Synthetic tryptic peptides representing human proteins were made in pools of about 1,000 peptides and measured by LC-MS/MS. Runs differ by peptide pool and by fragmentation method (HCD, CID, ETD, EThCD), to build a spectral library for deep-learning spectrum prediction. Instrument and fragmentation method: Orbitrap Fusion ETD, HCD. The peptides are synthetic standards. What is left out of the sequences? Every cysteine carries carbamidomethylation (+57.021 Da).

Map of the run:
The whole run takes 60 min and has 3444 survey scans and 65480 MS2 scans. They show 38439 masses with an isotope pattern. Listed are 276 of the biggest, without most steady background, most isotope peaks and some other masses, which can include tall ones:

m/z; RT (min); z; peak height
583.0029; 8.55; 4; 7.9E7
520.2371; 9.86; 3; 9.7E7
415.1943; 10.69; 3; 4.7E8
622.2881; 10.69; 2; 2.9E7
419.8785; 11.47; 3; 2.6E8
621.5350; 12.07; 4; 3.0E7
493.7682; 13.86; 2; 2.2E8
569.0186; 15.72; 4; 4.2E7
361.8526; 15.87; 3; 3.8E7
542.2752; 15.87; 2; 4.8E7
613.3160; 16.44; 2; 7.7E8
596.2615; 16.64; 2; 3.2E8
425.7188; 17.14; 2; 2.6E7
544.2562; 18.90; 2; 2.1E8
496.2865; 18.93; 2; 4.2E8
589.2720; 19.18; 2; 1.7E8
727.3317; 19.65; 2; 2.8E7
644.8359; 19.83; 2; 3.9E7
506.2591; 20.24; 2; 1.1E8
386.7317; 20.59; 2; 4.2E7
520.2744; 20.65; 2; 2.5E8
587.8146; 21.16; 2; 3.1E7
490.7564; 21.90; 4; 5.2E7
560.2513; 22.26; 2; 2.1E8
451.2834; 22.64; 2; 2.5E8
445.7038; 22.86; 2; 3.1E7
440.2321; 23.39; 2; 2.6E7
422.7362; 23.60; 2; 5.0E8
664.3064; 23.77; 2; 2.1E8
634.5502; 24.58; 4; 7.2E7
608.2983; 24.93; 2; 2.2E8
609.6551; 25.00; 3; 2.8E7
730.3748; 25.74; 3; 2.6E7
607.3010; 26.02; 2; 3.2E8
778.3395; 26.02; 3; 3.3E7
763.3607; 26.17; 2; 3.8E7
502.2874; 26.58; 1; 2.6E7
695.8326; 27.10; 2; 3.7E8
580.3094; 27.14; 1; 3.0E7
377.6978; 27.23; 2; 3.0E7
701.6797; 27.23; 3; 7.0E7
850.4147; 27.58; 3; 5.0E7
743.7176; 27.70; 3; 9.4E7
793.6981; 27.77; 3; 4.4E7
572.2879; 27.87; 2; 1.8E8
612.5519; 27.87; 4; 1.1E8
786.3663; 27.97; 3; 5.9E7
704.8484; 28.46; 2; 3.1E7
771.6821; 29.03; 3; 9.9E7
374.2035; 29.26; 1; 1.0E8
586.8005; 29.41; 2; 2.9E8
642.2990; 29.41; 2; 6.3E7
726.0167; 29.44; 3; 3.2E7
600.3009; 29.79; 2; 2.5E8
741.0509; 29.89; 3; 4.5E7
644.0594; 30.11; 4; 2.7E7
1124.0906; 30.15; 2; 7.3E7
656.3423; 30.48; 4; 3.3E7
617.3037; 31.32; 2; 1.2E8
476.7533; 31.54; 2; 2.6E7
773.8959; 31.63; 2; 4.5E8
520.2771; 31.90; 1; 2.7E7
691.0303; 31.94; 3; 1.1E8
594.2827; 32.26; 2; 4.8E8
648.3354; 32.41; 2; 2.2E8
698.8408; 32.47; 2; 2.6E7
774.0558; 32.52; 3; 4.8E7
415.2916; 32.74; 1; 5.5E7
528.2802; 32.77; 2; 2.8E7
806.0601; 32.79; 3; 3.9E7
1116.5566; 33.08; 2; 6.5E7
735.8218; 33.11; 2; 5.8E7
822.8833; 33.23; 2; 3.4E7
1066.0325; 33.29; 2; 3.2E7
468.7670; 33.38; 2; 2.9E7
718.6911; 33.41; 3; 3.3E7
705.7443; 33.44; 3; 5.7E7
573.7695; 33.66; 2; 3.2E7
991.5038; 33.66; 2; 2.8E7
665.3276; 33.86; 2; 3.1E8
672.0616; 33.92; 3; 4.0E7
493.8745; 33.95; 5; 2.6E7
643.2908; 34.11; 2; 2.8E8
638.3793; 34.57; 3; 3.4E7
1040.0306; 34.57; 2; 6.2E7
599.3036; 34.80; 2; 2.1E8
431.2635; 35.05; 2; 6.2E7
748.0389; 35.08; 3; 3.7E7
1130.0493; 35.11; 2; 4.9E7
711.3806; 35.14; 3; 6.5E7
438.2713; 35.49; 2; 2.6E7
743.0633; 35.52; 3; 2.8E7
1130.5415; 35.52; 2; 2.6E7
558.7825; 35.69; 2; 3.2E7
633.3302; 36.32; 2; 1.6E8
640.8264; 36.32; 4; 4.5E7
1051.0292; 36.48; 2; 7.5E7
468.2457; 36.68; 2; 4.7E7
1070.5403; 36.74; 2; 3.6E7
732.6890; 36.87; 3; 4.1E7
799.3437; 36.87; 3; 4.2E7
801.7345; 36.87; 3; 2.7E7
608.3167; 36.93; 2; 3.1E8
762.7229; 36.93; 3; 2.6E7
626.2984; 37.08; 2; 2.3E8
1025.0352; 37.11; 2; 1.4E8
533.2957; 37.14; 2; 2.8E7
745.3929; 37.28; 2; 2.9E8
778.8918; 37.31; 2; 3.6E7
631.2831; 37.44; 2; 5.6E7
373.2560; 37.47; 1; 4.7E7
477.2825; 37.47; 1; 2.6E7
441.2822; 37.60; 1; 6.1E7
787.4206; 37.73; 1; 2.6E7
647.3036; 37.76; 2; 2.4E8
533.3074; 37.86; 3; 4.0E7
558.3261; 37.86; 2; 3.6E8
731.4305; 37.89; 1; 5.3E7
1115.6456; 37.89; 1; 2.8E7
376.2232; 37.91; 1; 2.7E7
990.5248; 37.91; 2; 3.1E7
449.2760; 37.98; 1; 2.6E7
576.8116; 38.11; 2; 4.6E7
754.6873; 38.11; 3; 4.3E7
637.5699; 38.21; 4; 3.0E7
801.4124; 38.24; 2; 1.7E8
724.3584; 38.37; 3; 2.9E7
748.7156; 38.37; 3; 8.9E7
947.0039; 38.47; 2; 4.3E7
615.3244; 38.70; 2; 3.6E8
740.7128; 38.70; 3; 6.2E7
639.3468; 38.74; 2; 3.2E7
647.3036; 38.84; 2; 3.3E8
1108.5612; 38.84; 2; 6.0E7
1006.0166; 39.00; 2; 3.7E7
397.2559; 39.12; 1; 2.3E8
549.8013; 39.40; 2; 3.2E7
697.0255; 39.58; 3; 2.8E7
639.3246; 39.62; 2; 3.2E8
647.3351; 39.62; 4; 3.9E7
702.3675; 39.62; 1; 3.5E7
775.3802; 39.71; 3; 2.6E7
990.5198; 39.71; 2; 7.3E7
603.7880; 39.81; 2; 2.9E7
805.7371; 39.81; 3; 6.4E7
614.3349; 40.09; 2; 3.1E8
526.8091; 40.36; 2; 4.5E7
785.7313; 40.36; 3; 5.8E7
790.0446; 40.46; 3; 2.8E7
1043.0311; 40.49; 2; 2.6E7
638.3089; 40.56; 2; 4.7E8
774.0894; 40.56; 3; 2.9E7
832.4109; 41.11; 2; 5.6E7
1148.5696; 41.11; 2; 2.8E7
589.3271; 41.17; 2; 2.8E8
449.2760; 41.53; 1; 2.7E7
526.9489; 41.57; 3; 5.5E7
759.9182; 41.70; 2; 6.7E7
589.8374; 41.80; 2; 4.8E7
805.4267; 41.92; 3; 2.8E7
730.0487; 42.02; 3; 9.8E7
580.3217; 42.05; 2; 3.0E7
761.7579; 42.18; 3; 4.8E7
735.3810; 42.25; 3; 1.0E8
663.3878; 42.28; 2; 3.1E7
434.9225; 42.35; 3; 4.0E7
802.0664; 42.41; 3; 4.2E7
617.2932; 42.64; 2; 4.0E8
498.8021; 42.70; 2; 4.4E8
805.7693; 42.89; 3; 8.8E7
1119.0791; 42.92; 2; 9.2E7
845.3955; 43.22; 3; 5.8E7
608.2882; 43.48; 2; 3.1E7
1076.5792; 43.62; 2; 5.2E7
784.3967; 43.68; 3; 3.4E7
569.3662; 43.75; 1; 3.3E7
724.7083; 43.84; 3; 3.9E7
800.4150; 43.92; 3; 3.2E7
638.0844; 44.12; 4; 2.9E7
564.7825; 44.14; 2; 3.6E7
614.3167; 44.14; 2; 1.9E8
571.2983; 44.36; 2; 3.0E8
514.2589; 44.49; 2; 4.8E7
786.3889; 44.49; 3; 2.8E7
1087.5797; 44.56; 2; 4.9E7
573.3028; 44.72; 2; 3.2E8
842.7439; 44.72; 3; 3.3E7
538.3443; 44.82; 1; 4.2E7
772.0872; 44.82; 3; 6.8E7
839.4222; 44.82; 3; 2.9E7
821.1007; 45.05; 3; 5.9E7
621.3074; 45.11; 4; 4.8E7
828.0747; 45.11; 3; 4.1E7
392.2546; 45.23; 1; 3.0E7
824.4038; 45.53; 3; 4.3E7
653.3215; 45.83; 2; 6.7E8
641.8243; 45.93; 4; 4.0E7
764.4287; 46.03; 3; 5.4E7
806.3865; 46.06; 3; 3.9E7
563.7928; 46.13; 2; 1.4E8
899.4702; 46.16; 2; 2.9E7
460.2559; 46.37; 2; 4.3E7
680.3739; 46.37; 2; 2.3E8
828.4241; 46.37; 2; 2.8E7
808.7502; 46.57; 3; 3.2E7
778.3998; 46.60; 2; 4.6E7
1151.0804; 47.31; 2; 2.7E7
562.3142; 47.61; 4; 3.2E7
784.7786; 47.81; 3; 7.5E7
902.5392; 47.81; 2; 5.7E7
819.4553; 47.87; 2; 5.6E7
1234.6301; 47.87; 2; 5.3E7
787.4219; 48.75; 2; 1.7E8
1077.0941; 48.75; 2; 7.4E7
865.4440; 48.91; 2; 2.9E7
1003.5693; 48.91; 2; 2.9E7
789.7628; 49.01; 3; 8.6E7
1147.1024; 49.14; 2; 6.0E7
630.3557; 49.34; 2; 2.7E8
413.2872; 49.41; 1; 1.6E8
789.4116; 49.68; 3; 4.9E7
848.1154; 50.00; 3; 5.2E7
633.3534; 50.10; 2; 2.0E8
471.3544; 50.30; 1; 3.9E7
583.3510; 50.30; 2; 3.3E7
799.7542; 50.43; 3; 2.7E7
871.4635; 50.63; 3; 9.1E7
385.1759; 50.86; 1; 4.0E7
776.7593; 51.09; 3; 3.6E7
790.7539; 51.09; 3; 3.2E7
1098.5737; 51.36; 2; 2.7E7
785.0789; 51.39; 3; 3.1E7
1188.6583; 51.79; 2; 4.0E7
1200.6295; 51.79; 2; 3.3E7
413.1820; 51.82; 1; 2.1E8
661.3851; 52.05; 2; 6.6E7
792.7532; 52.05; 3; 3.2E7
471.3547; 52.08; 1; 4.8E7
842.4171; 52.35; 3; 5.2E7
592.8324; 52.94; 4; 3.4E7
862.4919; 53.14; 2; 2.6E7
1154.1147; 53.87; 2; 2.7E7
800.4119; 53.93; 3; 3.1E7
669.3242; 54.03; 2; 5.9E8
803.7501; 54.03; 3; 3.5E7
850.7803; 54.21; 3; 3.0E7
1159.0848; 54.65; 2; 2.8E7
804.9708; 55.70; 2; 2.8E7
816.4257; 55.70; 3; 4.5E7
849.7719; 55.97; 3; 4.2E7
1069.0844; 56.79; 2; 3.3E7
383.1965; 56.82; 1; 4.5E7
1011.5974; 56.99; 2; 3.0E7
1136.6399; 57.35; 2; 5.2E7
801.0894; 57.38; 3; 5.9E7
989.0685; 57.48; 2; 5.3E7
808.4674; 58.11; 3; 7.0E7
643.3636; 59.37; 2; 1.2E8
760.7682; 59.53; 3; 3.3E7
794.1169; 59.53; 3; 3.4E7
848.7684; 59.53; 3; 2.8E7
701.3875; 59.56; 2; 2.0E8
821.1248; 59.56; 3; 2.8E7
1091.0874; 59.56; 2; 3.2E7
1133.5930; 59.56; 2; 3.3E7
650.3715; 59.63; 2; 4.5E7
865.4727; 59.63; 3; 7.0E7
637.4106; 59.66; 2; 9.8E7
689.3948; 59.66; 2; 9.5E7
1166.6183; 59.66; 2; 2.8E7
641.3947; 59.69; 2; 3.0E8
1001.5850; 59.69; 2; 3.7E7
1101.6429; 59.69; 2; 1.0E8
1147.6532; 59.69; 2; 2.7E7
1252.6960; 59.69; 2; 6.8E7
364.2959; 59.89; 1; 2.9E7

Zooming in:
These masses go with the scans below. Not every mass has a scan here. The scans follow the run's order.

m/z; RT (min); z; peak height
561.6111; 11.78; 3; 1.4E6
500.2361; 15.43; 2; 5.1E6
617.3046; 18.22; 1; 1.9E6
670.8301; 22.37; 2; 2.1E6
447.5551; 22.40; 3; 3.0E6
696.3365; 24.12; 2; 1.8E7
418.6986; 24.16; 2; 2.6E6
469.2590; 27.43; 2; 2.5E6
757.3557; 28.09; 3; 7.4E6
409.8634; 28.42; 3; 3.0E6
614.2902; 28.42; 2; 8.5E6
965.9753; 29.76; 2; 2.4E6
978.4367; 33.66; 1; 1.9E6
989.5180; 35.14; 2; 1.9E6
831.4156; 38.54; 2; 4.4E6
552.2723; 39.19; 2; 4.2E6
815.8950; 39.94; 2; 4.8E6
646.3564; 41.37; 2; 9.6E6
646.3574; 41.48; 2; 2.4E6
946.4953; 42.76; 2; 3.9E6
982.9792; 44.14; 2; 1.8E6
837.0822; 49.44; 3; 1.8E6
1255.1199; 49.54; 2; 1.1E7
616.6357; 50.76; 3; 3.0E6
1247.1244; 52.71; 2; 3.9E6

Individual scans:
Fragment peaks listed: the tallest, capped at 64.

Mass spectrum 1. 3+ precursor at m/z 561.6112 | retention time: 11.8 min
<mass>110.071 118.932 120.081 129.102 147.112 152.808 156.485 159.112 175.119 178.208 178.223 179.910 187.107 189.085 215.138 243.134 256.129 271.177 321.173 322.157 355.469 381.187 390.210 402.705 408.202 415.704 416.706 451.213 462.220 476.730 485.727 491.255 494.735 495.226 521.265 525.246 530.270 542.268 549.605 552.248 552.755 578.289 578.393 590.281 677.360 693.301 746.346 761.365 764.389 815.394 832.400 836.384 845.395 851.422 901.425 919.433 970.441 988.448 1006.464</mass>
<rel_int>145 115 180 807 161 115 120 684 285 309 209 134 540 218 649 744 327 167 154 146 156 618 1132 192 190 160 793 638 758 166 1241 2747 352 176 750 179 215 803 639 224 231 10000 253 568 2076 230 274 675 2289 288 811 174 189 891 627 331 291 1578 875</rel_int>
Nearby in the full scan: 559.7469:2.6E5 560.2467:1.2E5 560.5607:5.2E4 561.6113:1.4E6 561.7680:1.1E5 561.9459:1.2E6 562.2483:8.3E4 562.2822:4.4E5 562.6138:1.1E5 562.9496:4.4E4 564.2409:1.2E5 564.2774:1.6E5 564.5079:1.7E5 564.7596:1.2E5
Proposed peptide: LEKSTSDASSVSTSQR (almost certain, 99%)
Fragment annotation:
159.11 → internal-SV-CO
175.12 → y_1
187.11 → internal-SV
189.09 → internal-ST
215.14 → a_2
243.13 → b_2
381.19 → b_7++
390.21 → y_3
416.71 → b_8++
451.21 → b_9-H2O++
491.26 → y_4
494.74 → b_10-H2O++
495.23 → b_10-NH3++
578.29 → y_5
677.36 → y_6
746.35 → b_15-NH3++
761.37 → b_7
764.39 → y_7
832.40 → b_8
851.42 → y_8
901.43 → b_9-H2O
919.43 → b_9
988.45 → b_10-H2O
1006.46 → b_10

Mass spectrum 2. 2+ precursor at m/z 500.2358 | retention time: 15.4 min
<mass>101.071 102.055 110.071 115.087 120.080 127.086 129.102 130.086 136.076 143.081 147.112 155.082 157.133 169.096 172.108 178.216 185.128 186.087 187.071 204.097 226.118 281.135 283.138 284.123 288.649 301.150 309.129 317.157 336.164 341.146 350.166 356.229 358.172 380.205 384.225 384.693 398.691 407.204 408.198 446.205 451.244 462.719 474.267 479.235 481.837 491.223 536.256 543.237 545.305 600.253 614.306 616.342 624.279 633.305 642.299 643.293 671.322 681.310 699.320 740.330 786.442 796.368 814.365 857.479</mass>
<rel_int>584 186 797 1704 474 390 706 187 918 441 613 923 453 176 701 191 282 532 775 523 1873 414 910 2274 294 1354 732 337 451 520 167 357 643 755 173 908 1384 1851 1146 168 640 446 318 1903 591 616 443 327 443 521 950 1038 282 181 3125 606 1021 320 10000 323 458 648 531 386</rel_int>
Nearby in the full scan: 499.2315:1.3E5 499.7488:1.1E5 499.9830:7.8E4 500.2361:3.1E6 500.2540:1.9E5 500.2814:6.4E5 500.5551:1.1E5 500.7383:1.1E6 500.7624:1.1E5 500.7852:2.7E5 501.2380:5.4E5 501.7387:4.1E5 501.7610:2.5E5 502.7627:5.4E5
Proposed peptide: GGGHVAYGPQG (almost certain, 99%)
Fragment annotation:
101.07 → immonium Q
110.07 → immonium H
127.09 → internal-GP-CO
136.08 → immonium Y
155.08 → internal-GP
186.09 → y_2-H2O
187.07 → y_2-NH3
204.10 → y_2
226.12 → internal-PQ
281.14 → a_4
283.14 → y_3-H2O
284.12 → y_3-NH3
301.15 → y_3
309.13 → b_4
341.15 → y_4-NH3
350.17 → b_8++
358.17 → y_4
380.21 → a_5
398.69 → b_9++
408.20 → b_5
446.21 → internal-YGPQ
451.24 → a_6
462.72 → b_10++
479.24 → b_6
614.31 → a_7
642.30 → b_7
643.29 → b_7 iso1
671.32 → a_8
681.31 → b_8-H2O
699.32 → b_8
796.37 → b_9

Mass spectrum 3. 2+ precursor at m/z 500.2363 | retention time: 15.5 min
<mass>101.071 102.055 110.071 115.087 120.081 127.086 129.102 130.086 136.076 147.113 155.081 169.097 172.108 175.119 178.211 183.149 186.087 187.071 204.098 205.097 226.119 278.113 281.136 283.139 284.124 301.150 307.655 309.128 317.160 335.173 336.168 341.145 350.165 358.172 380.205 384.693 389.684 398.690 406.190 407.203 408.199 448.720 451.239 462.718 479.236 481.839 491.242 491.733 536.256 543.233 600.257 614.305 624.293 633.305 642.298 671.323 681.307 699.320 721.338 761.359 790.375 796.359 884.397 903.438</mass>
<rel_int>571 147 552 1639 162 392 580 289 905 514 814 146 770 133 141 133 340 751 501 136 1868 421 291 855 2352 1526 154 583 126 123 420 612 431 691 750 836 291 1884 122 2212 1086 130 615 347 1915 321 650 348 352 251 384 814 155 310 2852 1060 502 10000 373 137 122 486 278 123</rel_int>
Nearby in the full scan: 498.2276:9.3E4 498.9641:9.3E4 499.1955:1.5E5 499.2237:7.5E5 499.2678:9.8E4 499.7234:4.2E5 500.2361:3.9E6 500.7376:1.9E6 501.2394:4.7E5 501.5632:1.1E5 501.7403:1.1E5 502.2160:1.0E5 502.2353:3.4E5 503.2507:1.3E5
The same precursor as scan 2 and at about the same time. The peaks in common include that scan's b_7, b_8, b_8++, b_9++, b_10++, y_2, y_3 and y_4.
Proposed peptide: GGGHVAYGPQG (almost certain, 99%)
Fragment annotation:
101.07 → immonium Q
110.07 → immonium H
127.09 → internal-GP-CO
136.08 → immonium Y
155.08 → internal-GP
186.09 → y_2-H2O
187.07 → y_2-NH3
204.10 → y_2
226.12 → internal-PQ
281.14 → a_4
283.14 → y_3-H2O
284.12 → y_3-NH3
301.15 → y_3
309.13 → b_4
341.15 → y_4-NH3
350.17 → b_8++
358.17 → y_4
380.21 → a_5
389.68 → b_9-H2O++
398.69 → b_9++
406.19 → y_8-NH3++
408.20 → b_5
451.24 → a_6
462.72 → b_10++
479.24 → b_6
614.31 → a_7
624.29 → b_7-H2O
642.30 → b_7
671.32 → a_8
681.31 → b_8-H2O
699.32 → b_8

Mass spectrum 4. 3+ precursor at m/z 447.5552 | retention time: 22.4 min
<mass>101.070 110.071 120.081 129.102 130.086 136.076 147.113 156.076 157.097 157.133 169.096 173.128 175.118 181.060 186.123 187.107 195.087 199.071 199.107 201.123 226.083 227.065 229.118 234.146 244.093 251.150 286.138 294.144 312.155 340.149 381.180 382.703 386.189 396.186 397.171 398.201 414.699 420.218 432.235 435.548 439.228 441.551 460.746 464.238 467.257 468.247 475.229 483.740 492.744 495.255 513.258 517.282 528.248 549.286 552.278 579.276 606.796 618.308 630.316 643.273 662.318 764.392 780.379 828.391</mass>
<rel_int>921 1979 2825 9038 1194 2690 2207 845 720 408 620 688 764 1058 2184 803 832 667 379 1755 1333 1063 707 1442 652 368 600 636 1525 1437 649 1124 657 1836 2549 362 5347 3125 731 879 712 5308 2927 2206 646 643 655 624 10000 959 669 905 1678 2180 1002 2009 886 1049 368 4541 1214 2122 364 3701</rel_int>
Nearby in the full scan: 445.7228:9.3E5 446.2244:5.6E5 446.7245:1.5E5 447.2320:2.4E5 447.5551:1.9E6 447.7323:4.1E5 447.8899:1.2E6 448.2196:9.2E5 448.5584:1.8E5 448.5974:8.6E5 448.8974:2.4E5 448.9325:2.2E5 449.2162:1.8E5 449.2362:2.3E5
Proposed peptide: QDIGVGKDFM[Oxidation]SK (almost certain, 99%)
Fragment annotation:
101.07 → a_1
120.08 → immonium F
129.10 → y_1-H2O
130.09 → y_1-NH3
147.11 → y_1
157.10 → internal-GV
186.12 → internal-GK
201.12 → internal-DI-CO
226.08 → b_2-H2O
227.07 → b_2-NH3
229.12 → internal-DI
234.15 → y_2
244.09 → b_2
286.14 → internal-DIG
340.15 → b_3-NH3
381.18 → y_3
382.70 → y_7-CH4SO++
386.19 → y_6++
396.19 → b_4-H2O
397.17 → b_4-NH3
398.20 → b_8-H2O++
414.70 → y_7++
432.24 → y_8-CH4SO++
441.55 → parent-H2O+++
460.75 → y_9-CH4SO++
464.24 → y_8++
483.74 → y_9-H2O++
492.74 → y_9++
495.26 → b_5-H2O
517.28 → y_10-CH4SO++
528.25 → y_4
549.29 → y_10++
552.28 → b_6-H2O
579.28 → y_5-CH4SO
606.80 → y_11++
643.27 → y_5
764.39 → y_7-CH4SO
828.39 → y_7

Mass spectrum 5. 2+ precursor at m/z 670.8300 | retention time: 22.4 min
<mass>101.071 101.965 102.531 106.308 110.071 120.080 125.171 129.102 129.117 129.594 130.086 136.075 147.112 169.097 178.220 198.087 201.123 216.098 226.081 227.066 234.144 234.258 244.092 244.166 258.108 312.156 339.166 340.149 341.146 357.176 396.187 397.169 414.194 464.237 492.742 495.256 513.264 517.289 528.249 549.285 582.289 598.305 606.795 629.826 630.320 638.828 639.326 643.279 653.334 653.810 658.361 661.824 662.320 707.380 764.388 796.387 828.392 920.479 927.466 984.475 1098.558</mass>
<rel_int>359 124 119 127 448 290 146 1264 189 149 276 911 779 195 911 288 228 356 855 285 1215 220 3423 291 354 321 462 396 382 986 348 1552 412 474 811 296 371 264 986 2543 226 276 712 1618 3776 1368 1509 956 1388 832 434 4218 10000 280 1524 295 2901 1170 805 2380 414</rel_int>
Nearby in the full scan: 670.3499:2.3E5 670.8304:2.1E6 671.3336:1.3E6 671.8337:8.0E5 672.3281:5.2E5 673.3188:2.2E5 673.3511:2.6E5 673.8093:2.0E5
The same neutral mass as scan 4, in a different charge state and at about the same time. The peaks in common include that scan's y_2, y_4, y_5, y_7, y_8++, y_9++, y_10++ and y_11++.
Proposed peptide: QDIGVGKDFM[Oxidation]SK (almost certain, 99%)
Fragment annotation:
101.07 → a_1
120.08 → immonium F
129.10 → y_1-H2O
130.09 → y_1-NH3
147.11 → y_1
216.10 → a_2
226.08 → b_2-H2O
227.07 → b_2-NH3
234.14 → y_2
244.09 → b_2
339.17 → b_3-H2O
340.15 → b_3-NH3
357.18 → b_3
396.19 → b_4-H2O
397.17 → b_4-NH3
414.19 → b_4
464.24 → y_8++
492.74 → y_9++
495.26 → b_5-H2O
513.26 → b_5
517.29 → y_10-CH4SO++
528.25 → y_4
549.29 → y_10++
606.80 → y_11++
638.83 → parent-CH4SO++
639.33 → parent-CH4SO++ iso1
643.28 → y_5
661.82 → parent-H2O++
662.32 → parent-NH3++
707.38 → y_6-CH4SO
764.39 → y_7-CH4SO
796.39 → b_8-NH3
828.39 → y_7
920.48 → y_9-CH4SO
927.47 → y_8
984.48 → y_9

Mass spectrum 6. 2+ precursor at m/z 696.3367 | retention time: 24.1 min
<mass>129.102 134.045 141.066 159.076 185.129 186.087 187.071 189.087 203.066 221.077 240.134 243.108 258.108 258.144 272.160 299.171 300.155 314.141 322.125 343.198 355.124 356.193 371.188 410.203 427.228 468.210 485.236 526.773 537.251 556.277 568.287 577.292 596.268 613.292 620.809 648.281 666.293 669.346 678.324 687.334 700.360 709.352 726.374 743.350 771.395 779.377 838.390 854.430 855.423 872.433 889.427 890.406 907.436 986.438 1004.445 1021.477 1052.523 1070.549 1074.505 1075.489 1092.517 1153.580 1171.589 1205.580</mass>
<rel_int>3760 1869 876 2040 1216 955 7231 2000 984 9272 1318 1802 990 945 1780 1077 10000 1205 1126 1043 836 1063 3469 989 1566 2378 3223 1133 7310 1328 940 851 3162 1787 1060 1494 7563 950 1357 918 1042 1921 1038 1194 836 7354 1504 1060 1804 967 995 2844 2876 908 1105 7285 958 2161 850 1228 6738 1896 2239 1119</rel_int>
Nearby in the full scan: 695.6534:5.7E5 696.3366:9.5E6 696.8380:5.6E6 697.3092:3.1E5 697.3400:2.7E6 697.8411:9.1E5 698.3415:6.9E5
Proposed peptide: GEIANQLEKSTSD (almost certain, 99%)
Fragment annotation:
134.05 → y_1
159.08 → a_2
185.13 → internal-IA
186.09 → internal-AN
187.07 → b_2
189.09 → internal-ST
203.07 → y_2-H2O
221.08 → y_2
240.13 → internal-EK-H2O
243.11 → internal-NQ
258.14 → internal-EK
272.16 → a_3
299.17 → internal-IAN
300.16 → b_3
314.14 → internal-ANQ
322.13 → y_3
343.20 → a_4
356.19 → internal-NQL
371.19 → b_4
427.23 → internal-IANQ
468.21 → b_5-NH3
485.24 → b_5
526.77 → b_10-H2O++
537.25 → y_5
577.29 → b_11-H2O++
596.27 → b_6-NH3
613.29 → b_6
620.81 → b_12-H2O++
648.28 → y_6-H2O
666.29 → y_6
687.33 → parent-H2O++
709.35 → b_7-NH3
726.37 → b_7
779.38 → y_7
838.39 → b_8-NH3
855.42 → b_8
889.43 → y_8-H2O
890.41 → y_8-NH3
907.44 → y_8
1004.45 → y_9-NH3
1021.48 → y_9
1070.55 → b_10
1074.51 → y_10-H2O
1075.49 → y_10-NH3
1092.52 → y_10
1153.58 → b_11-H2O
1171.59 → b_11

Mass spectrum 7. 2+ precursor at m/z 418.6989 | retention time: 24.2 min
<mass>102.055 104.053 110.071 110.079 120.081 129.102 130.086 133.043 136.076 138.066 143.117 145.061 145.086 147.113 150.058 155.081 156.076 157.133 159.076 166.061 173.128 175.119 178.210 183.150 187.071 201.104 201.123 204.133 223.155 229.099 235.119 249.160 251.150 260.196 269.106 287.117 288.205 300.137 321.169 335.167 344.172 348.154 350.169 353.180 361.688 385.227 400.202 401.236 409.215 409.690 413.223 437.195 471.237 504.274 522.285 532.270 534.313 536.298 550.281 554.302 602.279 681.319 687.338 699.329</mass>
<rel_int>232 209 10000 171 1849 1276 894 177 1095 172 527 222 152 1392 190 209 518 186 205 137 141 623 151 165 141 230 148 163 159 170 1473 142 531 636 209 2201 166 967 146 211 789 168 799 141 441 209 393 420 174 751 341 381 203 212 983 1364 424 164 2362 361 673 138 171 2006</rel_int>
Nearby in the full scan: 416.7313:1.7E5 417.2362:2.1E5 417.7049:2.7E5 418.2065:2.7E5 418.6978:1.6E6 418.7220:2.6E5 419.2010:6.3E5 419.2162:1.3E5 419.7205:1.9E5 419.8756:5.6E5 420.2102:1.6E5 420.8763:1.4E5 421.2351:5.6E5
Proposed peptide: HPMALHM (almost certain, 99%)
Fragment annotation:
104.05 → immonium M
110.07 → immonium H
150.06 → y_1
201.10 → internal-PM-CO
223.16 → internal-LH-CO
229.10 → internal-PM
235.12 → b_2
251.15 → internal-LH
269.11 → y_2-H2O
287.12 → y_2
300.14 → internal-PMA
335.17 → b_6-H2O++
344.17 → b_6++
350.17 → y_6++
400.20 → y_3
409.69 → parent-H2O++
413.22 → internal-PMAL
437.20 → b_4
471.24 → y_4
522.29 → a_5
532.27 → b_5-H2O
550.28 → b_5
602.28 → y_5
687.34 → b_6
699.33 → y_6

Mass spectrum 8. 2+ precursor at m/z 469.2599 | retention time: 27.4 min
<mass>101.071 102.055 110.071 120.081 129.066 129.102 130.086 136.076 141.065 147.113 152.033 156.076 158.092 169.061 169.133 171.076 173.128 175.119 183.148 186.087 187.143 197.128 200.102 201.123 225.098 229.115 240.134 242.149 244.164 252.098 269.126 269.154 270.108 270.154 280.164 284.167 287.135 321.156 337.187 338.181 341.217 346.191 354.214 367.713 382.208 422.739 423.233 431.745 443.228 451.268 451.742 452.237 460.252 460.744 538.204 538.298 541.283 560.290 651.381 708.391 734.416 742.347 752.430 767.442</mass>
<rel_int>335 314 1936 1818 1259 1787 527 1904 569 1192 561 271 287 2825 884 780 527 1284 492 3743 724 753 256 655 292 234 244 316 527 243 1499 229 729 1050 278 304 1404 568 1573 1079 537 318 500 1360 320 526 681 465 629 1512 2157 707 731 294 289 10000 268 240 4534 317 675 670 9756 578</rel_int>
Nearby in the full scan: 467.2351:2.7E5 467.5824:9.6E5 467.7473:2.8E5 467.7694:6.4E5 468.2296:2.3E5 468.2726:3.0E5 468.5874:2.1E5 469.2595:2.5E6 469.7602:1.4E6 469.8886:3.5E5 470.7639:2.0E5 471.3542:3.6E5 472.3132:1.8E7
Proposed peptide: GQTISLYR (almost certain, 99%)
Fragment annotation:
101.07 → immonium Q
136.08 → immonium Y
158.09 → a_2
169.06 → b_2-NH3
173.13 → internal-IS-CO
175.12 → y_1
186.09 → b_2
201.12 → internal-IS
269.13 → b_3-H2O
270.11 → b_3-NH3
287.14 → b_3
321.16 → y_2-NH3
338.18 → y_2
367.71 → y_6-H2O++
382.21 → b_4-H2O
431.75 → y_7-H2O++
451.27 → y_3
460.25 → parent-H2O++
460.74 → parent-NH3++
538.30 → y_4
651.38 → y_5
734.42 → y_6-H2O
752.43 → y_6

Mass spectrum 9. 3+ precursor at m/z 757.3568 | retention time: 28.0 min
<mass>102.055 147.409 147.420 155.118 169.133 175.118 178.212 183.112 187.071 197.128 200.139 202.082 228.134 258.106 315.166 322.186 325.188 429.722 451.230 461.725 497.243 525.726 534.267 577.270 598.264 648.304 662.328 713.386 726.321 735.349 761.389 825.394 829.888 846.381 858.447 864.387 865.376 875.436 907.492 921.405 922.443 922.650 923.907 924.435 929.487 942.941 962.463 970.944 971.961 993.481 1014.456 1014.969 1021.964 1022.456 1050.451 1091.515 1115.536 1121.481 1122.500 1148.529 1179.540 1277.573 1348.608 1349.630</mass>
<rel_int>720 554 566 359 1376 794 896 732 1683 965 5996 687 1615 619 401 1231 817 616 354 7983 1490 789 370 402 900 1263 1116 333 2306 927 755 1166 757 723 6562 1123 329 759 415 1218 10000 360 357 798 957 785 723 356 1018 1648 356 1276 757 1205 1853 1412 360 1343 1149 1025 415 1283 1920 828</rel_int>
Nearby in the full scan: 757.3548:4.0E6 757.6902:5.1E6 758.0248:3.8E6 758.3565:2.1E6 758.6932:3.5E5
Proposed peptide: NLPVHQDASEGEAPVQM[Oxidation]EFR (almost certain, 99%)
Fragment annotation:
102.06 → immonium E
169.13 → internal-PV-CO
175.12 → y_1
187.07 → internal-DA
197.13 → internal-PV
200.14 → a_2
228.13 → b_2
258.11 → internal-GEA
322.19 → y_2
325.19 → b_3
429.72 → y_7-CH4SO++
451.23 → y_3
461.73 → y_7++
497.24 → y_8++
534.27 → y_4-CH4SO
577.27 → internal-PVHQD
598.26 → y_4
648.30 → internal-PVHQDA
662.33 → y_5-CH4SO
726.32 → y_5
761.39 → y_6-CH4SO
825.39 → y_6
858.45 → y_7-CH4SO
875.44 → b_8
922.44 → y_7
923.91 → y_16++
929.49 → y_8-CH4SO
962.46 → b_9
993.48 → y_8
1021.96 → y_18++
1022.46 → y_18++ iso1
1091.52 → b_10
1115.54 → y_10-CH4SO
1148.53 → b_11
1179.54 → y_10
1277.57 → b_12
1348.61 → b_13
1349.63 → b_13 iso1

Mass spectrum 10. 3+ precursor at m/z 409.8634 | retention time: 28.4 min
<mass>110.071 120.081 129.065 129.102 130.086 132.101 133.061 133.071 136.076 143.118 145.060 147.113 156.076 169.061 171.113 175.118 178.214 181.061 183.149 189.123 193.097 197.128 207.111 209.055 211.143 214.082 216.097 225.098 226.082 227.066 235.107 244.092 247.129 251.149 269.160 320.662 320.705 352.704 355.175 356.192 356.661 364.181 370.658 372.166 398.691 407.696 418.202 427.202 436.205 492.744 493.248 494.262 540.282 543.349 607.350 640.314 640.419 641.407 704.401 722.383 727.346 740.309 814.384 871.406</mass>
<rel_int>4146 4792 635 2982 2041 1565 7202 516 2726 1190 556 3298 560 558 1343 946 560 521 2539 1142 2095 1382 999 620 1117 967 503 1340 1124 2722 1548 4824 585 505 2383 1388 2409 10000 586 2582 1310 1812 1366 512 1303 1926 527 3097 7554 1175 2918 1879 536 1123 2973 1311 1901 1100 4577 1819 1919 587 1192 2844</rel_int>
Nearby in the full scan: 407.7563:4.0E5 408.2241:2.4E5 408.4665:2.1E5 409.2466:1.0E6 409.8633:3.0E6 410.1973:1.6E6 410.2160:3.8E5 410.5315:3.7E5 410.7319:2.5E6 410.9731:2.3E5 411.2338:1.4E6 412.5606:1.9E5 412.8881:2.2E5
Proposed peptide: NELGSSFHSHL (highly likely, 85%) or DQLGSSFHSHL (less likely, 5%)
More than one peptide fits the precursor and some of the fragments.
Fragment annotation (best match):
110.07 → immonium H
120.08 → immonium F
132.10 → y_1
143.12 → internal-LG-CO
145.06 → internal-GS
171.11 → internal-LG
207.11 → internal-SF-CO
216.10 → a_2
225.10 → internal-HS
226.08 → b_2-H2O
227.07 → b_2-NH3
235.11 → internal-SF
244.09 → b_2
247.13 → y_4++
251.15 → y_2-H2O
269.16 → y_2
320.66 → y_5++
355.18 → y_6-H2O++
356.19 → y_3
364.18 → y_6++
372.17 → internal-SFH
398.69 → y_7-H2O++
407.70 → y_7++
427.20 → y_8-H2O++
436.21 → y_8++
492.74 → y_9++
493.25 → y_4
640.31 → y_5
727.35 → y_6
814.38 → y_7
871.41 → y_8

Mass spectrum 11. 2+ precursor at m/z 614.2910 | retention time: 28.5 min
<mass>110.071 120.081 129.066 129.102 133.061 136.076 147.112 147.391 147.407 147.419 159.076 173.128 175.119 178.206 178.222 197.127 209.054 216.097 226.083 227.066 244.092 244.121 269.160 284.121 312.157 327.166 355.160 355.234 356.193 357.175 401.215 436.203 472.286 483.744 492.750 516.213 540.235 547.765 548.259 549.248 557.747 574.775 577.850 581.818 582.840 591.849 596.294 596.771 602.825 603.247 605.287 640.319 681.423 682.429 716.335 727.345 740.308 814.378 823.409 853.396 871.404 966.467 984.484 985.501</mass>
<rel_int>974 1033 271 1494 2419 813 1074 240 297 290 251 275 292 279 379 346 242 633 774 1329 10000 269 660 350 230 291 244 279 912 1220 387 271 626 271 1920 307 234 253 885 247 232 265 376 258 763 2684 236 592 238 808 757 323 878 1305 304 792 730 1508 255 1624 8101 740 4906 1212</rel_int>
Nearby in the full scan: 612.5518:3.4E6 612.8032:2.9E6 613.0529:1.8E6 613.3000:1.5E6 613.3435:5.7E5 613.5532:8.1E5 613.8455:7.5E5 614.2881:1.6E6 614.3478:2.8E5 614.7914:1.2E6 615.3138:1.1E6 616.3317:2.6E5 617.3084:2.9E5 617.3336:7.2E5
Same neutral mass as scan 10, at another charge and at about the same time. The peaks in common include that scan's y_2, y_3, y_5, y_6, y_7, y_8, y_8++ and y_9++.
Proposed peptide: NELGSSFHSHL (highly likely, 85%) or DQLGSSFHSHL (less likely, 5%)
More than one peptide fits the precursor and some of the fragments.
Fragment annotation (best match):
110.07 → immonium H
120.08 → immonium F
216.10 → a_2
226.08 → b_2-H2O
227.07 → b_2-NH3
244.09 → b_2
269.16 → y_2
356.19 → y_3
357.18 → b_3
436.20 → y_8++
483.74 → y_9-H2O++
492.75 → y_9++
540.24 → b_10-NH3++
548.26 → y_10-H2O++
605.29 → parent-H2O++
640.32 → y_5
727.35 → y_6
814.38 → y_7
853.40 → y_8-H2O
871.40 → y_8
966.47 → y_9-H2O
984.48 → y_9
985.50 → y_9 iso1

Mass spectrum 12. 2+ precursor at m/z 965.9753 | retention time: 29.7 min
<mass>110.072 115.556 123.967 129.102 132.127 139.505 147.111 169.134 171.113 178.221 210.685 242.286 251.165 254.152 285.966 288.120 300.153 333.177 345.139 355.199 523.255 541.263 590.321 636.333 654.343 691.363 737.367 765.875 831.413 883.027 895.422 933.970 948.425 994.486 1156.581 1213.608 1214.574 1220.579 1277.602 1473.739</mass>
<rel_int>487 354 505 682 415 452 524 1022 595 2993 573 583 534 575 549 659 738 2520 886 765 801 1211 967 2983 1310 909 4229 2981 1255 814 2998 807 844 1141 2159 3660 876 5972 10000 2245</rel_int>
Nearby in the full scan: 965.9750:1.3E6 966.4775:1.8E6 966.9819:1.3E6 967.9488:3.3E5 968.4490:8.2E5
Proposed peptide: ETGPVGLPGEVGM[Oxidation]TGSIGEK (highly likely, 90%)
Fragment annotation:
129.10 → y_1-H2O
147.11 → y_1
171.11 → internal-GL
254.15 → internal-GPV
288.12 → b_3
300.15 → internal-IGE
333.18 → y_3
355.20 → internal-TGPV
523.26 → b_6-H2O
541.26 → b_6
590.32 → y_6
636.33 → b_7-H2O
654.34 → b_7
691.36 → y_7
831.41 → y_9-CH4SO
895.42 → y_9
933.97 → parent-CH4SO++
994.49 → y_10
1213.61 → y_13-CH4SO
1277.60 → y_13

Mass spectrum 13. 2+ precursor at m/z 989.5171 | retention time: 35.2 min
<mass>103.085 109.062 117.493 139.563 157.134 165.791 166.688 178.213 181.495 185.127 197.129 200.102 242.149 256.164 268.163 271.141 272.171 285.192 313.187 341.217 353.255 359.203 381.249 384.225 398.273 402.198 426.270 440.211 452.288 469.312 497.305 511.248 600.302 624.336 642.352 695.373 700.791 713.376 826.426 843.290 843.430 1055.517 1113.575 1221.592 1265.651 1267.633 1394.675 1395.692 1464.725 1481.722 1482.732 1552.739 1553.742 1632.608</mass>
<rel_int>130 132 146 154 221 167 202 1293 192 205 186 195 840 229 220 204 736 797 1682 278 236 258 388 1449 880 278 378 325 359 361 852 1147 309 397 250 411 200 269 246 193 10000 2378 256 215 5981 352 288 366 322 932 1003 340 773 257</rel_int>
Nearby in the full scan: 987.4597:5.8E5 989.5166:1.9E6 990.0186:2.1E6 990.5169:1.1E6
Proposed peptide: LGAALASEPLPDPGTGTASPR (almost certain, 99%)
Fragment annotation:
157.13 → internal-AL-CO
185.13 → internal-AL
200.10 → internal-GAA
242.15 → b_3
256.16 → internal-AAL
272.17 → y_2
285.19 → a_4
313.19 → b_4
359.20 → y_3
398.27 → a_5
426.27 → b_5
469.31 → a_6
497.31 → b_6
695.37 → b_8-H2O
713.38 → b_8
843.43 → y_9
1055.52 → y_11
1265.65 → y_13
1394.68 → y_14
1395.69 → y_14 iso1
1481.72 → y_15
1482.73 → y_15 iso1
1552.74 → y_16

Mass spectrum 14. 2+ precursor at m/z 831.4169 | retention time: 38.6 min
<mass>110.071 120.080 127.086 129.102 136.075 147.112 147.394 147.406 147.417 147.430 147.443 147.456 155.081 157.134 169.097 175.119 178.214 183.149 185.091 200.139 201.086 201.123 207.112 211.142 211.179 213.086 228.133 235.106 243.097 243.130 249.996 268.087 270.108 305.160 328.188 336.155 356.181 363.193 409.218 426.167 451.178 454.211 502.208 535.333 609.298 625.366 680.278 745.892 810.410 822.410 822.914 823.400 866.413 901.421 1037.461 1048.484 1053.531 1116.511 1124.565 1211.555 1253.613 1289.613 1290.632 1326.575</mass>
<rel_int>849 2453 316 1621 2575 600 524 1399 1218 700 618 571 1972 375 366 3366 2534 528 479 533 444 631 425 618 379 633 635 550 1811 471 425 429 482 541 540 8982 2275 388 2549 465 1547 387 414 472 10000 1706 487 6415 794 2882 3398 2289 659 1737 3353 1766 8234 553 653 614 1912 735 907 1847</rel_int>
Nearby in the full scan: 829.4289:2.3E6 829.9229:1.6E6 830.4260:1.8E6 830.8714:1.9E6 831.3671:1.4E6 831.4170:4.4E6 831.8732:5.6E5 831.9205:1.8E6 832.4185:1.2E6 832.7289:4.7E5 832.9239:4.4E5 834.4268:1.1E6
Proposed peptide: GPAVQREEGISEFSR (about even, 60%)
Fragment annotation:
120.08 → immonium F
127.09 → a_2
155.08 → b_2
175.12 → y_1
409.22 → y_3
451.18 → internal-SEFS
454.21 → b_9-NH3++
822.41 → parent-H2O++
822.91 → parent-H2O++ iso1
1124.57 → b_11
1253.61 → b_12

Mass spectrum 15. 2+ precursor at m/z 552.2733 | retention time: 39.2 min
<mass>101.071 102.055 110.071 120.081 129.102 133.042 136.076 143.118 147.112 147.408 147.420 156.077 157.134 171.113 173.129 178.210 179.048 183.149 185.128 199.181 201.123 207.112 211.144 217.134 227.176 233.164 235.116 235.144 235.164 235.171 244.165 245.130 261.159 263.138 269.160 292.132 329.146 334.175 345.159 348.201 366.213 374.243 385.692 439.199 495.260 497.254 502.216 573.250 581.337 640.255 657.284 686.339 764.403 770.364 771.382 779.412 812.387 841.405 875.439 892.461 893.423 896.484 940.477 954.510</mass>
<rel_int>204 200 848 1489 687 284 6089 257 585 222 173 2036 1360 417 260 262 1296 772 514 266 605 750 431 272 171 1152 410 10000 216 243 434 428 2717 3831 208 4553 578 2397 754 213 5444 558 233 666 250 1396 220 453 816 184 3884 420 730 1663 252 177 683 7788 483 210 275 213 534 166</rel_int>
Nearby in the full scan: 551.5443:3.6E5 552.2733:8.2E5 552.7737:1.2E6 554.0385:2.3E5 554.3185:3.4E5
Proposed peptide: YVAICMPLH (almost certain, 99%)
Fragment annotation:
110.07 → immonium H
133.04 → immonium C(cam)
136.08 → immonium Y
143.12 → internal-VA-CO
156.08 → y_1
157.13 → internal-AI-CO
171.11 → internal-VA
183.15 → internal-PL-CO
185.13 → internal-AI
211.14 → internal-PL
235.14 → a_2
245.13 → b_2-H2O
263.14 → b_2
269.16 → y_2
329.15 → y_5++
334.18 → b_3
345.16 → internal-AIC
348.20 → y_3-H2O
366.21 → y_3
385.69 → y_6++
497.25 → y_4
502.22 → internal-ICMP
657.28 → y_5
770.36 → y_6
841.41 → y_7
940.48 → y_8

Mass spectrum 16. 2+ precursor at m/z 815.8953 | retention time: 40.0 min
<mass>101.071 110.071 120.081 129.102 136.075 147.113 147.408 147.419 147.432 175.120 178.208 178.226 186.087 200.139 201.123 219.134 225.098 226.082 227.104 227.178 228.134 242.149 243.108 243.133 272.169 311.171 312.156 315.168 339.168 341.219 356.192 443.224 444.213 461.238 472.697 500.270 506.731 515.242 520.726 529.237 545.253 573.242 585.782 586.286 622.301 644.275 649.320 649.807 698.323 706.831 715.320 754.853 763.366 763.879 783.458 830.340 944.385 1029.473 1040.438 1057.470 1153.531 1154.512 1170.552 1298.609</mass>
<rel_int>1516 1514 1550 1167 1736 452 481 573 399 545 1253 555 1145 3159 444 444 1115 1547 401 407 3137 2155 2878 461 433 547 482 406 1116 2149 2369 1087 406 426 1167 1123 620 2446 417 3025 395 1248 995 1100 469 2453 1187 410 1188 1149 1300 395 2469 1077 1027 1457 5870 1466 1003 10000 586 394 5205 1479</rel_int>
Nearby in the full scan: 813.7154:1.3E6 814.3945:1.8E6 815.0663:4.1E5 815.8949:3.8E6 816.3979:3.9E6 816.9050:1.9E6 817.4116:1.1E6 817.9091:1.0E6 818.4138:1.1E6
Proposed peptide: ANYSHAADNILQNLS (almost certain, 99%)
Fragment annotation:
101.07 → immonium Q
110.07 → immonium H
136.08 → immonium Y
186.09 → b_2
200.14 → internal-NI-CO
201.12 → y_2-H2O
219.13 → y_2
225.10 → internal-SH
227.18 → internal-IL
228.13 → internal-NI
242.15 → internal-LQ
243.11 → internal-QN
315.17 → y_3-H2O
341.22 → internal-NIL
356.19 → internal-LQN
443.22 → y_4-H2O
444.21 → y_4-NH3
461.24 → y_4
472.70 → b_9++
520.73 → b_10-NH3++
529.24 → b_10++
545.25 → a_5
573.24 → b_5
585.78 → b_11++
586.29 → b_11++ iso1
644.28 → b_6
649.81 → b_12++
698.32 → b_13-NH3++
706.83 → b_13++
715.32 → b_7
754.85 → b_14-NH3++
763.37 → b_14++
763.88 → b_14++ iso1
830.34 → b_8
944.39 → b_9
1029.47 → a_10
1040.44 → b_10-NH3
1057.47 → b_10
1153.53 → b_11-NH3
1170.55 → b_11
1298.61 → b_12

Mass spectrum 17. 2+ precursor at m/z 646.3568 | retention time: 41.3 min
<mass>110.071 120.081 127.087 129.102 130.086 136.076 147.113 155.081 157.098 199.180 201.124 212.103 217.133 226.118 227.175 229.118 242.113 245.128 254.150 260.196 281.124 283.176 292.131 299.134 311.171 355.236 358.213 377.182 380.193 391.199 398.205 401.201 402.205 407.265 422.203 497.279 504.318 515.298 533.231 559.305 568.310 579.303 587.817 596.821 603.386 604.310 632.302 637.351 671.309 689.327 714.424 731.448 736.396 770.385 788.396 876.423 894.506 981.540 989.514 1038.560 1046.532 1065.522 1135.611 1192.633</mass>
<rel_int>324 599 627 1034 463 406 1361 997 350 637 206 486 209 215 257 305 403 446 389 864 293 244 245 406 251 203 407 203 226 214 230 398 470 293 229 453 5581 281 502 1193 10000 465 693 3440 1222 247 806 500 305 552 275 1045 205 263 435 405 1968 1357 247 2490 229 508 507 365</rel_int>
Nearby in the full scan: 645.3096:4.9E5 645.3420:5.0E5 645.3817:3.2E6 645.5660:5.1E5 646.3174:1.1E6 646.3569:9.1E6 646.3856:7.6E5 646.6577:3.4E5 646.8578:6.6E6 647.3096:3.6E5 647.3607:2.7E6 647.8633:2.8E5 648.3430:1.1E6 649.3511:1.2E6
Proposed peptide: VGPGSYQVPFLK (almost certain, 99%)
Fragment annotation:
120.08 → immonium F
127.09 → internal-GP-CO
129.10 → a_2
130.09 → y_1-NH3
136.08 → immonium Y
147.11 → y_1
155.08 → internal-GP
157.10 → b_2
212.10 → internal-GPG
217.13 → internal-PF-CO
242.11 → internal-PGS
245.13 → internal-PF
254.15 → b_3
260.20 → y_2
283.18 → a_4
292.13 → internal-YQ
299.13 → internal-GPGS
311.17 → b_4
358.21 → internal-PFL
380.19 → b_5-H2O
391.20 → internal-YQV
398.21 → b_5
407.27 → y_3
504.32 → y_4
533.23 → internal-PGSYQ
559.31 → y_10-H2O++
568.31 → y_10++
587.82 → y_11-H2O++
596.82 → y_11++
603.39 → y_5
632.30 → internal-PGSYQV
637.35 → parent-H2O++
671.31 → b_7-H2O
689.33 → b_7
714.42 → y_6-NH3
731.45 → y_6
770.39 → b_8-H2O
788.40 → b_8
894.51 → y_7
981.54 → y_8
1038.56 → y_9
1135.61 → y_10
1192.63 → y_11

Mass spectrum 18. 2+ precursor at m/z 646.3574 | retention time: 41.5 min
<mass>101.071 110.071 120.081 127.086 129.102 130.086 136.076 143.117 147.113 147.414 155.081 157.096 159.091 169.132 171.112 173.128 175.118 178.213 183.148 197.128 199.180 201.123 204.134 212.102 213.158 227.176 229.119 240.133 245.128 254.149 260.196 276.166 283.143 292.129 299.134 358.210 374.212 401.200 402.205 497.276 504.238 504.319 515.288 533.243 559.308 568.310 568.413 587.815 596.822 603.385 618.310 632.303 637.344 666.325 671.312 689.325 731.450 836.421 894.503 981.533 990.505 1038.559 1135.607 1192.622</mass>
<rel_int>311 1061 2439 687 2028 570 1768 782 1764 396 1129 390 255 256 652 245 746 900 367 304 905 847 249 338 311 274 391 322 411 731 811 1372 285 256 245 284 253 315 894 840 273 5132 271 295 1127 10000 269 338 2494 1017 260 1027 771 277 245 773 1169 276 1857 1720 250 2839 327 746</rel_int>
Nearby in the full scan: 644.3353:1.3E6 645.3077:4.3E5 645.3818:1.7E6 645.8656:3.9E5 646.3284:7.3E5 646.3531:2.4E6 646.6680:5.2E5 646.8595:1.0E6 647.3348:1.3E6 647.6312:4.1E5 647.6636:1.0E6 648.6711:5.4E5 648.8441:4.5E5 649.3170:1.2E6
The same precursor as scan 17 and at about the same time. The peaks in common include scan 17's y_6, y_7, y_8, y_9, y_10, y_10++, y_11 and y_11++.
Proposed peptide: VGPGSYQVPFLK (almost certain, 99%)
Fragment annotation:
101.07 → immonium Q
120.08 → immonium F
127.09 → internal-GP-CO
129.10 → a_2
130.09 → y_1-NH3
136.08 → immonium Y
147.11 → y_1
155.08 → internal-GP
157.10 → b_2
169.13 → internal-VP-CO
197.13 → internal-VP
212.10 → internal-GPG
245.13 → internal-PF
254.15 → b_3
260.20 → y_2
292.13 → internal-YQ
299.13 → internal-GPGS
358.21 → internal-PFL
504.32 → y_4
559.31 → y_10-H2O++
568.31 → y_10++
587.82 → y_11-H2O++
596.82 → y_11++
603.39 → y_5
632.30 → internal-PGSYQV
637.34 → parent-H2O++
671.31 → b_7-H2O
689.33 → b_7
731.45 → y_6
894.50 → y_7
981.53 → y_8
1038.56 → y_9
1135.61 → y_10
1192.62 → y_11

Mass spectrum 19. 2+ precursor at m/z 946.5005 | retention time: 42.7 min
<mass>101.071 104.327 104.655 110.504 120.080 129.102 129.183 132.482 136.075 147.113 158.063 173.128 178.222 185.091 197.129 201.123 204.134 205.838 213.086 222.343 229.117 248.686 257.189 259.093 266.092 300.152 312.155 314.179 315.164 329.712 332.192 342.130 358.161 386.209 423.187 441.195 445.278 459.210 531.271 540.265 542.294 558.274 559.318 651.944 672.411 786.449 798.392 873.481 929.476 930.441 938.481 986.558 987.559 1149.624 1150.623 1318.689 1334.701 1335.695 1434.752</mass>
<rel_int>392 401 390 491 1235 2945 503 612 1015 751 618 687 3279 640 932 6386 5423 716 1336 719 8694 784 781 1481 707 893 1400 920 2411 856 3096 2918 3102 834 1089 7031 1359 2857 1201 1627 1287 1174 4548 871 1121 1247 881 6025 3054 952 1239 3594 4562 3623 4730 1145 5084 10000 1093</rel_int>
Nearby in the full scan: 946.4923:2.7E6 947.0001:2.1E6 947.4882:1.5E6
Proposed peptide: VEETVGQYLSNINLQGK (highly likely, 90%)
Fragment annotation:
101.07 → immonium Q
129.10 → y_1-H2O
136.08 → immonium Y
147.11 → y_1
201.12 → a_2
204.13 → y_2
229.12 → b_2
259.09 → internal-EE
314.18 → y_3-H2O
315.16 → y_3-NH3
332.19 → y_3
358.16 → b_3
386.21 → internal-TVGQ
441.20 → b_4-H2O
445.28 → y_4
459.21 → b_4
540.27 → b_5-H2O
542.29 → y_5-NH3
558.27 → b_5
559.32 → y_5
672.41 → y_6
786.45 → y_7
873.48 → y_8
986.56 → y_9
1149.62 → y_10
1150.62 → y_10 iso1
1334.70 → y_12

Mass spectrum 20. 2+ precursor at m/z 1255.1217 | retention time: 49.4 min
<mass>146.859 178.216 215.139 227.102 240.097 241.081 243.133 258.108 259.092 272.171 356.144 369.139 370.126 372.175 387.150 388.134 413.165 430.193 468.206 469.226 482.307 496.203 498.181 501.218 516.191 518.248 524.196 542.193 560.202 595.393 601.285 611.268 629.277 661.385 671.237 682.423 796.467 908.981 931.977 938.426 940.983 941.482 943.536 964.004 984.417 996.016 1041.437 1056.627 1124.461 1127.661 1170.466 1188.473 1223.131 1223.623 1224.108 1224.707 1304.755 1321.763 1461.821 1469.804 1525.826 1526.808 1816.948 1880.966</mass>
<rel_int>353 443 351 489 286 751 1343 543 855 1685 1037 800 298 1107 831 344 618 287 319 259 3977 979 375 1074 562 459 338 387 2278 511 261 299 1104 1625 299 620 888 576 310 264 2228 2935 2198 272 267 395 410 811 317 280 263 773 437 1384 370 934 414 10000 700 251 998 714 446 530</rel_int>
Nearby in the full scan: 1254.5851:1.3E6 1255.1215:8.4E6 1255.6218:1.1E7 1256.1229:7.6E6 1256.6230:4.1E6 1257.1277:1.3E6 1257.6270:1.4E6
Proposed peptide: IEEEQPEEGM[Oxidation]PPAIFNSLPLPR (almost certain, 99%)
Fragment annotation:
215.14 → a_2
227.10 → internal-PE
240.10 → internal-EQ-H2O
241.08 → internal-EE-H2O
243.13 → b_2
258.11 → internal-EQ
259.09 → internal-EE
272.17 → y_2
356.14 → internal-PEE
369.14 → internal-EEQ-H2O
370.13 → internal-EEE-H2O
372.18 → b_3
387.15 → internal-EEQ
388.13 → internal-EEE
413.17 → internal-PEEG
482.31 → y_4
501.22 → b_4
516.19 → internal-EEEQ
560.20 → internal-PEEGM[Oxidation]
595.39 → y_5
601.29 → a_5
611.27 → b_5-H2O
629.28 → b_5
661.39 → y_12++
682.42 → y_6
796.47 → y_7
908.98 → y_17-CH4SO++
931.98 → y_17-H2O++
940.98 → y_17++
941.48 → y_17++ iso1
943.54 → y_8
984.42 → b_8
996.02 → y_18-H2O++
1041.44 → b_9
1056.63 → y_9
1124.46 → b_10-CH4SO
1127.66 → y_10
1170.47 → b_10-H2O
1188.47 → b_10
1223.13 → parent-CH4SO++
1224.71 → y_11
1321.76 → y_12
1461.82 → y_14-CH4SO
1525.83 → y_14
1526.81 → y_14 iso1
1816.95 → y_17-CH4SO
1880.97 → y_17

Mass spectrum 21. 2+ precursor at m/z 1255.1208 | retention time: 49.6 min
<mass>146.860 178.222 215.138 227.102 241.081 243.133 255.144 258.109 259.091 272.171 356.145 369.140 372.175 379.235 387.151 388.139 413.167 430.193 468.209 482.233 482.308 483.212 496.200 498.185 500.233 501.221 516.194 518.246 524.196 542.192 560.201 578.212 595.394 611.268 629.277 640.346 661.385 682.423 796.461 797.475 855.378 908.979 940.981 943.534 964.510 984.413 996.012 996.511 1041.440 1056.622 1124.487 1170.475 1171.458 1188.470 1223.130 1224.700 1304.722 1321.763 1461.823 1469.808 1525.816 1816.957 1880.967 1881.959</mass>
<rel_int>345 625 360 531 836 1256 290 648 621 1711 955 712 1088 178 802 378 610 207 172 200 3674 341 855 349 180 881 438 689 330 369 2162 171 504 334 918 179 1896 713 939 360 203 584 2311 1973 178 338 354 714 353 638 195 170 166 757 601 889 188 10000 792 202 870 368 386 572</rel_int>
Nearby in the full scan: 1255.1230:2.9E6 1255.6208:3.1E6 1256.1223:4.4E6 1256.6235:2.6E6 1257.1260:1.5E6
The same precursor as scan 20 and at about the same time. Shared peaks include scan 20's y_8, y_9, y_11, y_12, y_12++, y_14, y_17 and y_17++.
Proposed peptide: IEEEQPEEGM[Oxidation]PPAIFNSLPLPR (almost certain, 99%)
Fragment annotation:
215.14 → a_2
227.10 → internal-PE
241.08 → internal-EE-H2O
243.13 → b_2
255.14 → y_2-NH3
258.11 → internal-EQ
259.09 → internal-EE
272.17 → y_2
356.15 → internal-PEE
369.14 → internal-EEQ-H2O
372.18 → b_3
379.24 → internal-PPAI
387.15 → internal-EEQ
388.14 → internal-EEE
413.17 → internal-PEEG
482.31 → y_4
483.21 → b_4-H2O
501.22 → b_4
516.19 → internal-EEEQ
560.20 → internal-PEEGM[Oxidation]
595.39 → y_5
611.27 → b_5-H2O
629.28 → b_5
640.35 → internal-PPAIFN
661.39 → y_12++
682.42 → y_6
796.46 → y_7
797.48 → y_7 iso1
855.38 → b_7
908.98 → y_17-CH4SO++
940.98 → y_17++
943.53 → y_8
984.41 → b_8
996.01 → y_18-H2O++
996.51 → y_18-H2O++ iso1
1041.44 → b_9
1056.62 → y_9
1124.49 → b_10-CH4SO
1188.47 → b_10
1223.13 → parent-CH4SO++
1224.70 → y_11
1304.72 → y_12-NH3
1321.76 → y_12
1461.82 → y_14-CH4SO
1525.82 → y_14
1816.96 → y_17-CH4SO
1880.97 → y_17
1881.96 → y_17 iso1

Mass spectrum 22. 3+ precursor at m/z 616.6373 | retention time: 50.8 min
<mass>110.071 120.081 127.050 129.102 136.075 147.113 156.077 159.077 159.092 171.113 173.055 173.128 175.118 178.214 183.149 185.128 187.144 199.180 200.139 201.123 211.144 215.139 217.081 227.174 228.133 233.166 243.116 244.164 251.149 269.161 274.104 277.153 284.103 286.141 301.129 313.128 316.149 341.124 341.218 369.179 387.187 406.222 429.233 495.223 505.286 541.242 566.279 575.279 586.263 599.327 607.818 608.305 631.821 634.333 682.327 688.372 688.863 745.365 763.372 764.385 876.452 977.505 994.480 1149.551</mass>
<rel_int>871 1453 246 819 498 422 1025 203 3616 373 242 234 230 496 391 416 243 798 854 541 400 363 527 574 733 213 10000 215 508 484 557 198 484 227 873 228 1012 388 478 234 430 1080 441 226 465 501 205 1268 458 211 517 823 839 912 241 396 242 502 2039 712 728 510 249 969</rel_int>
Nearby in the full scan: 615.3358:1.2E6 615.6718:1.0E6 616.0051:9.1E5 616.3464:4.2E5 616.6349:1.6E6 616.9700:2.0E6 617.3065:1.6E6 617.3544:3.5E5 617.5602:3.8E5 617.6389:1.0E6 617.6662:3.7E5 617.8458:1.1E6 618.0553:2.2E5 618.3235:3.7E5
Proposed peptide: GDWNLLGDTLEEVHIH (almost certain, 99%)
Fragment annotation:
110.07 → immonium H
156.08 → y_1
159.09 → immonium W
173.06 → b_2
251.15 → y_2-H2O
269.16 → y_2
274.10 → internal-GDT
286.14 → internal-LGD
341.12 → b_3-H2O
341.22 → internal-NLL
387.19 → internal-LGDT
406.22 → y_3
495.22 → internal-EEVH
505.29 → y_4
566.28 → y_10-H2O++
575.28 → y_10++
586.26 → b_5
631.82 → y_11++
634.33 → y_5
682.33 → b_6-NH3
688.37 → y_12++
688.86 → y_12++ iso1
763.37 → y_6
764.39 → y_6 iso1
876.45 → y_7
977.51 → y_8
1149.55 → y_10

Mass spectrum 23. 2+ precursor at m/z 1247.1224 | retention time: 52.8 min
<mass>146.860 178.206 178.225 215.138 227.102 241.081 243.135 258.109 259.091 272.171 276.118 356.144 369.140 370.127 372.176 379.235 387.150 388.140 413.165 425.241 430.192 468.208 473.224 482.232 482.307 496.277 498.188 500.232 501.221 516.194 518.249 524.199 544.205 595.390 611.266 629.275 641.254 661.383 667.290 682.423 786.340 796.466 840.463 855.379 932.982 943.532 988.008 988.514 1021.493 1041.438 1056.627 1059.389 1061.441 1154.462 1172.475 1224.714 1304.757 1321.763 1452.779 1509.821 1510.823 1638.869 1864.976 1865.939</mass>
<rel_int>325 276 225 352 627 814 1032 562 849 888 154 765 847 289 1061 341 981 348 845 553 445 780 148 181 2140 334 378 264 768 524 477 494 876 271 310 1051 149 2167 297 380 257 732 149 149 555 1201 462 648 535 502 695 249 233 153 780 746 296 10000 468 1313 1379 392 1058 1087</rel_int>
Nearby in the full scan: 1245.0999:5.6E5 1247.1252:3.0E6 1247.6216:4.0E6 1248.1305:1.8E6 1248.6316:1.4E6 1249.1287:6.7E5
Relative to scan 21, the neutral mass is about 16.00 Da lighter. Shared peaks include scan 21's y_5, y_6, y_7, y_8, y_9, y_11, y_12 and y_12++. Moved by the same mass, divided by the ion's charge: scan 21's b_10 to 1172.48, y_14 to 1509.82, y_17 to 1864.98, y_17++ to 932.98.
Proposed peptide: IEEEQPEEGMPPAIFNSLPLPR (almost certain, 99%)
Fragment annotation:
215.14 → a_2
227.10 → internal-PE
241.08 → internal-EE-H2O
243.14 → b_2
258.11 → internal-EQ
259.09 → internal-EE
272.17 → y_2
356.14 → internal-PEE
369.14 → internal-EEQ-H2O
370.13 → internal-EEE-H2O
372.18 → b_3
379.24 → internal-PPAI
387.15 → internal-EEQ
388.14 → internal-EEE
413.17 → internal-PEEG
473.22 → a_4
482.31 → y_4
501.22 → b_4
516.19 → internal-EEEQ
544.21 → internal-PEEGM
595.39 → y_5
611.27 → b_5-H2O
629.28 → b_5
641.25 → internal-PEEGMP
661.38 → y_12++
682.42 → y_6
796.47 → y_7
855.38 → b_7
932.98 → y_17++
943.53 → y_8
988.01 → y_18-H2O++
988.51 → y_18-H2O++ iso1
1041.44 → b_9
1056.63 → y_9
1154.46 → b_10-H2O
1172.48 → b_10
1224.71 → y_11
1321.76 → y_12
1509.82 → y_14
1510.82 → y_14 iso1
1638.87 → y_15
1864.98 → y_17

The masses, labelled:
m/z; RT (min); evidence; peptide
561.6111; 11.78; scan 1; LEKSTSDASSVSTSQR
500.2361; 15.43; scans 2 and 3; GGGHVAYGPQG
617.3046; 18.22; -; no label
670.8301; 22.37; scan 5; QDIGVGKDFM[Oxidation]SK
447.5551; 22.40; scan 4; QDIGVGKDFM[Oxidation]SK
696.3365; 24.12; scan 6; GEIANQLEKSTSD
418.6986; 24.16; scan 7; HPMALHM
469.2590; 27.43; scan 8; GQTISLYR
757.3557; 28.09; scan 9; NLPVHQDASEGEAPVQM[Oxidation]EFR
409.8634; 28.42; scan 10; NELGSSFHSHL
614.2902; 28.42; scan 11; NELGSSFHSHL
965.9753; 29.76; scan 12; ETGPVGLPGEVGM[Oxidation]TGSIGEK
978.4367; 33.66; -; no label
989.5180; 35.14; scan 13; LGAALASEPLPDPGTGTASPR
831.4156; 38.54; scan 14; GPAVQREEGISEFSR (uncertain)
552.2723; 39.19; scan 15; YVAICMPLH
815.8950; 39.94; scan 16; ANYSHAADNILQNLS
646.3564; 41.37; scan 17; VGPGSYQVPFLK
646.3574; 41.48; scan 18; VGPGSYQVPFLK
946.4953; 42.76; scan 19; VEETVGQYLSNINLQGK
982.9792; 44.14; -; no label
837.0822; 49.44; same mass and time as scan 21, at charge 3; IEEEQPEEGM[Oxidation]PPAIFNSLPLPR
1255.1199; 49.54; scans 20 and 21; IEEEQPEEGM[Oxidation]PPAIFNSLPLPR
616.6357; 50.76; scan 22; GDWNLLGDTLEEVHIH
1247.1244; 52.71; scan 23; IEEEQPEEGMPPAIFNSLPLPR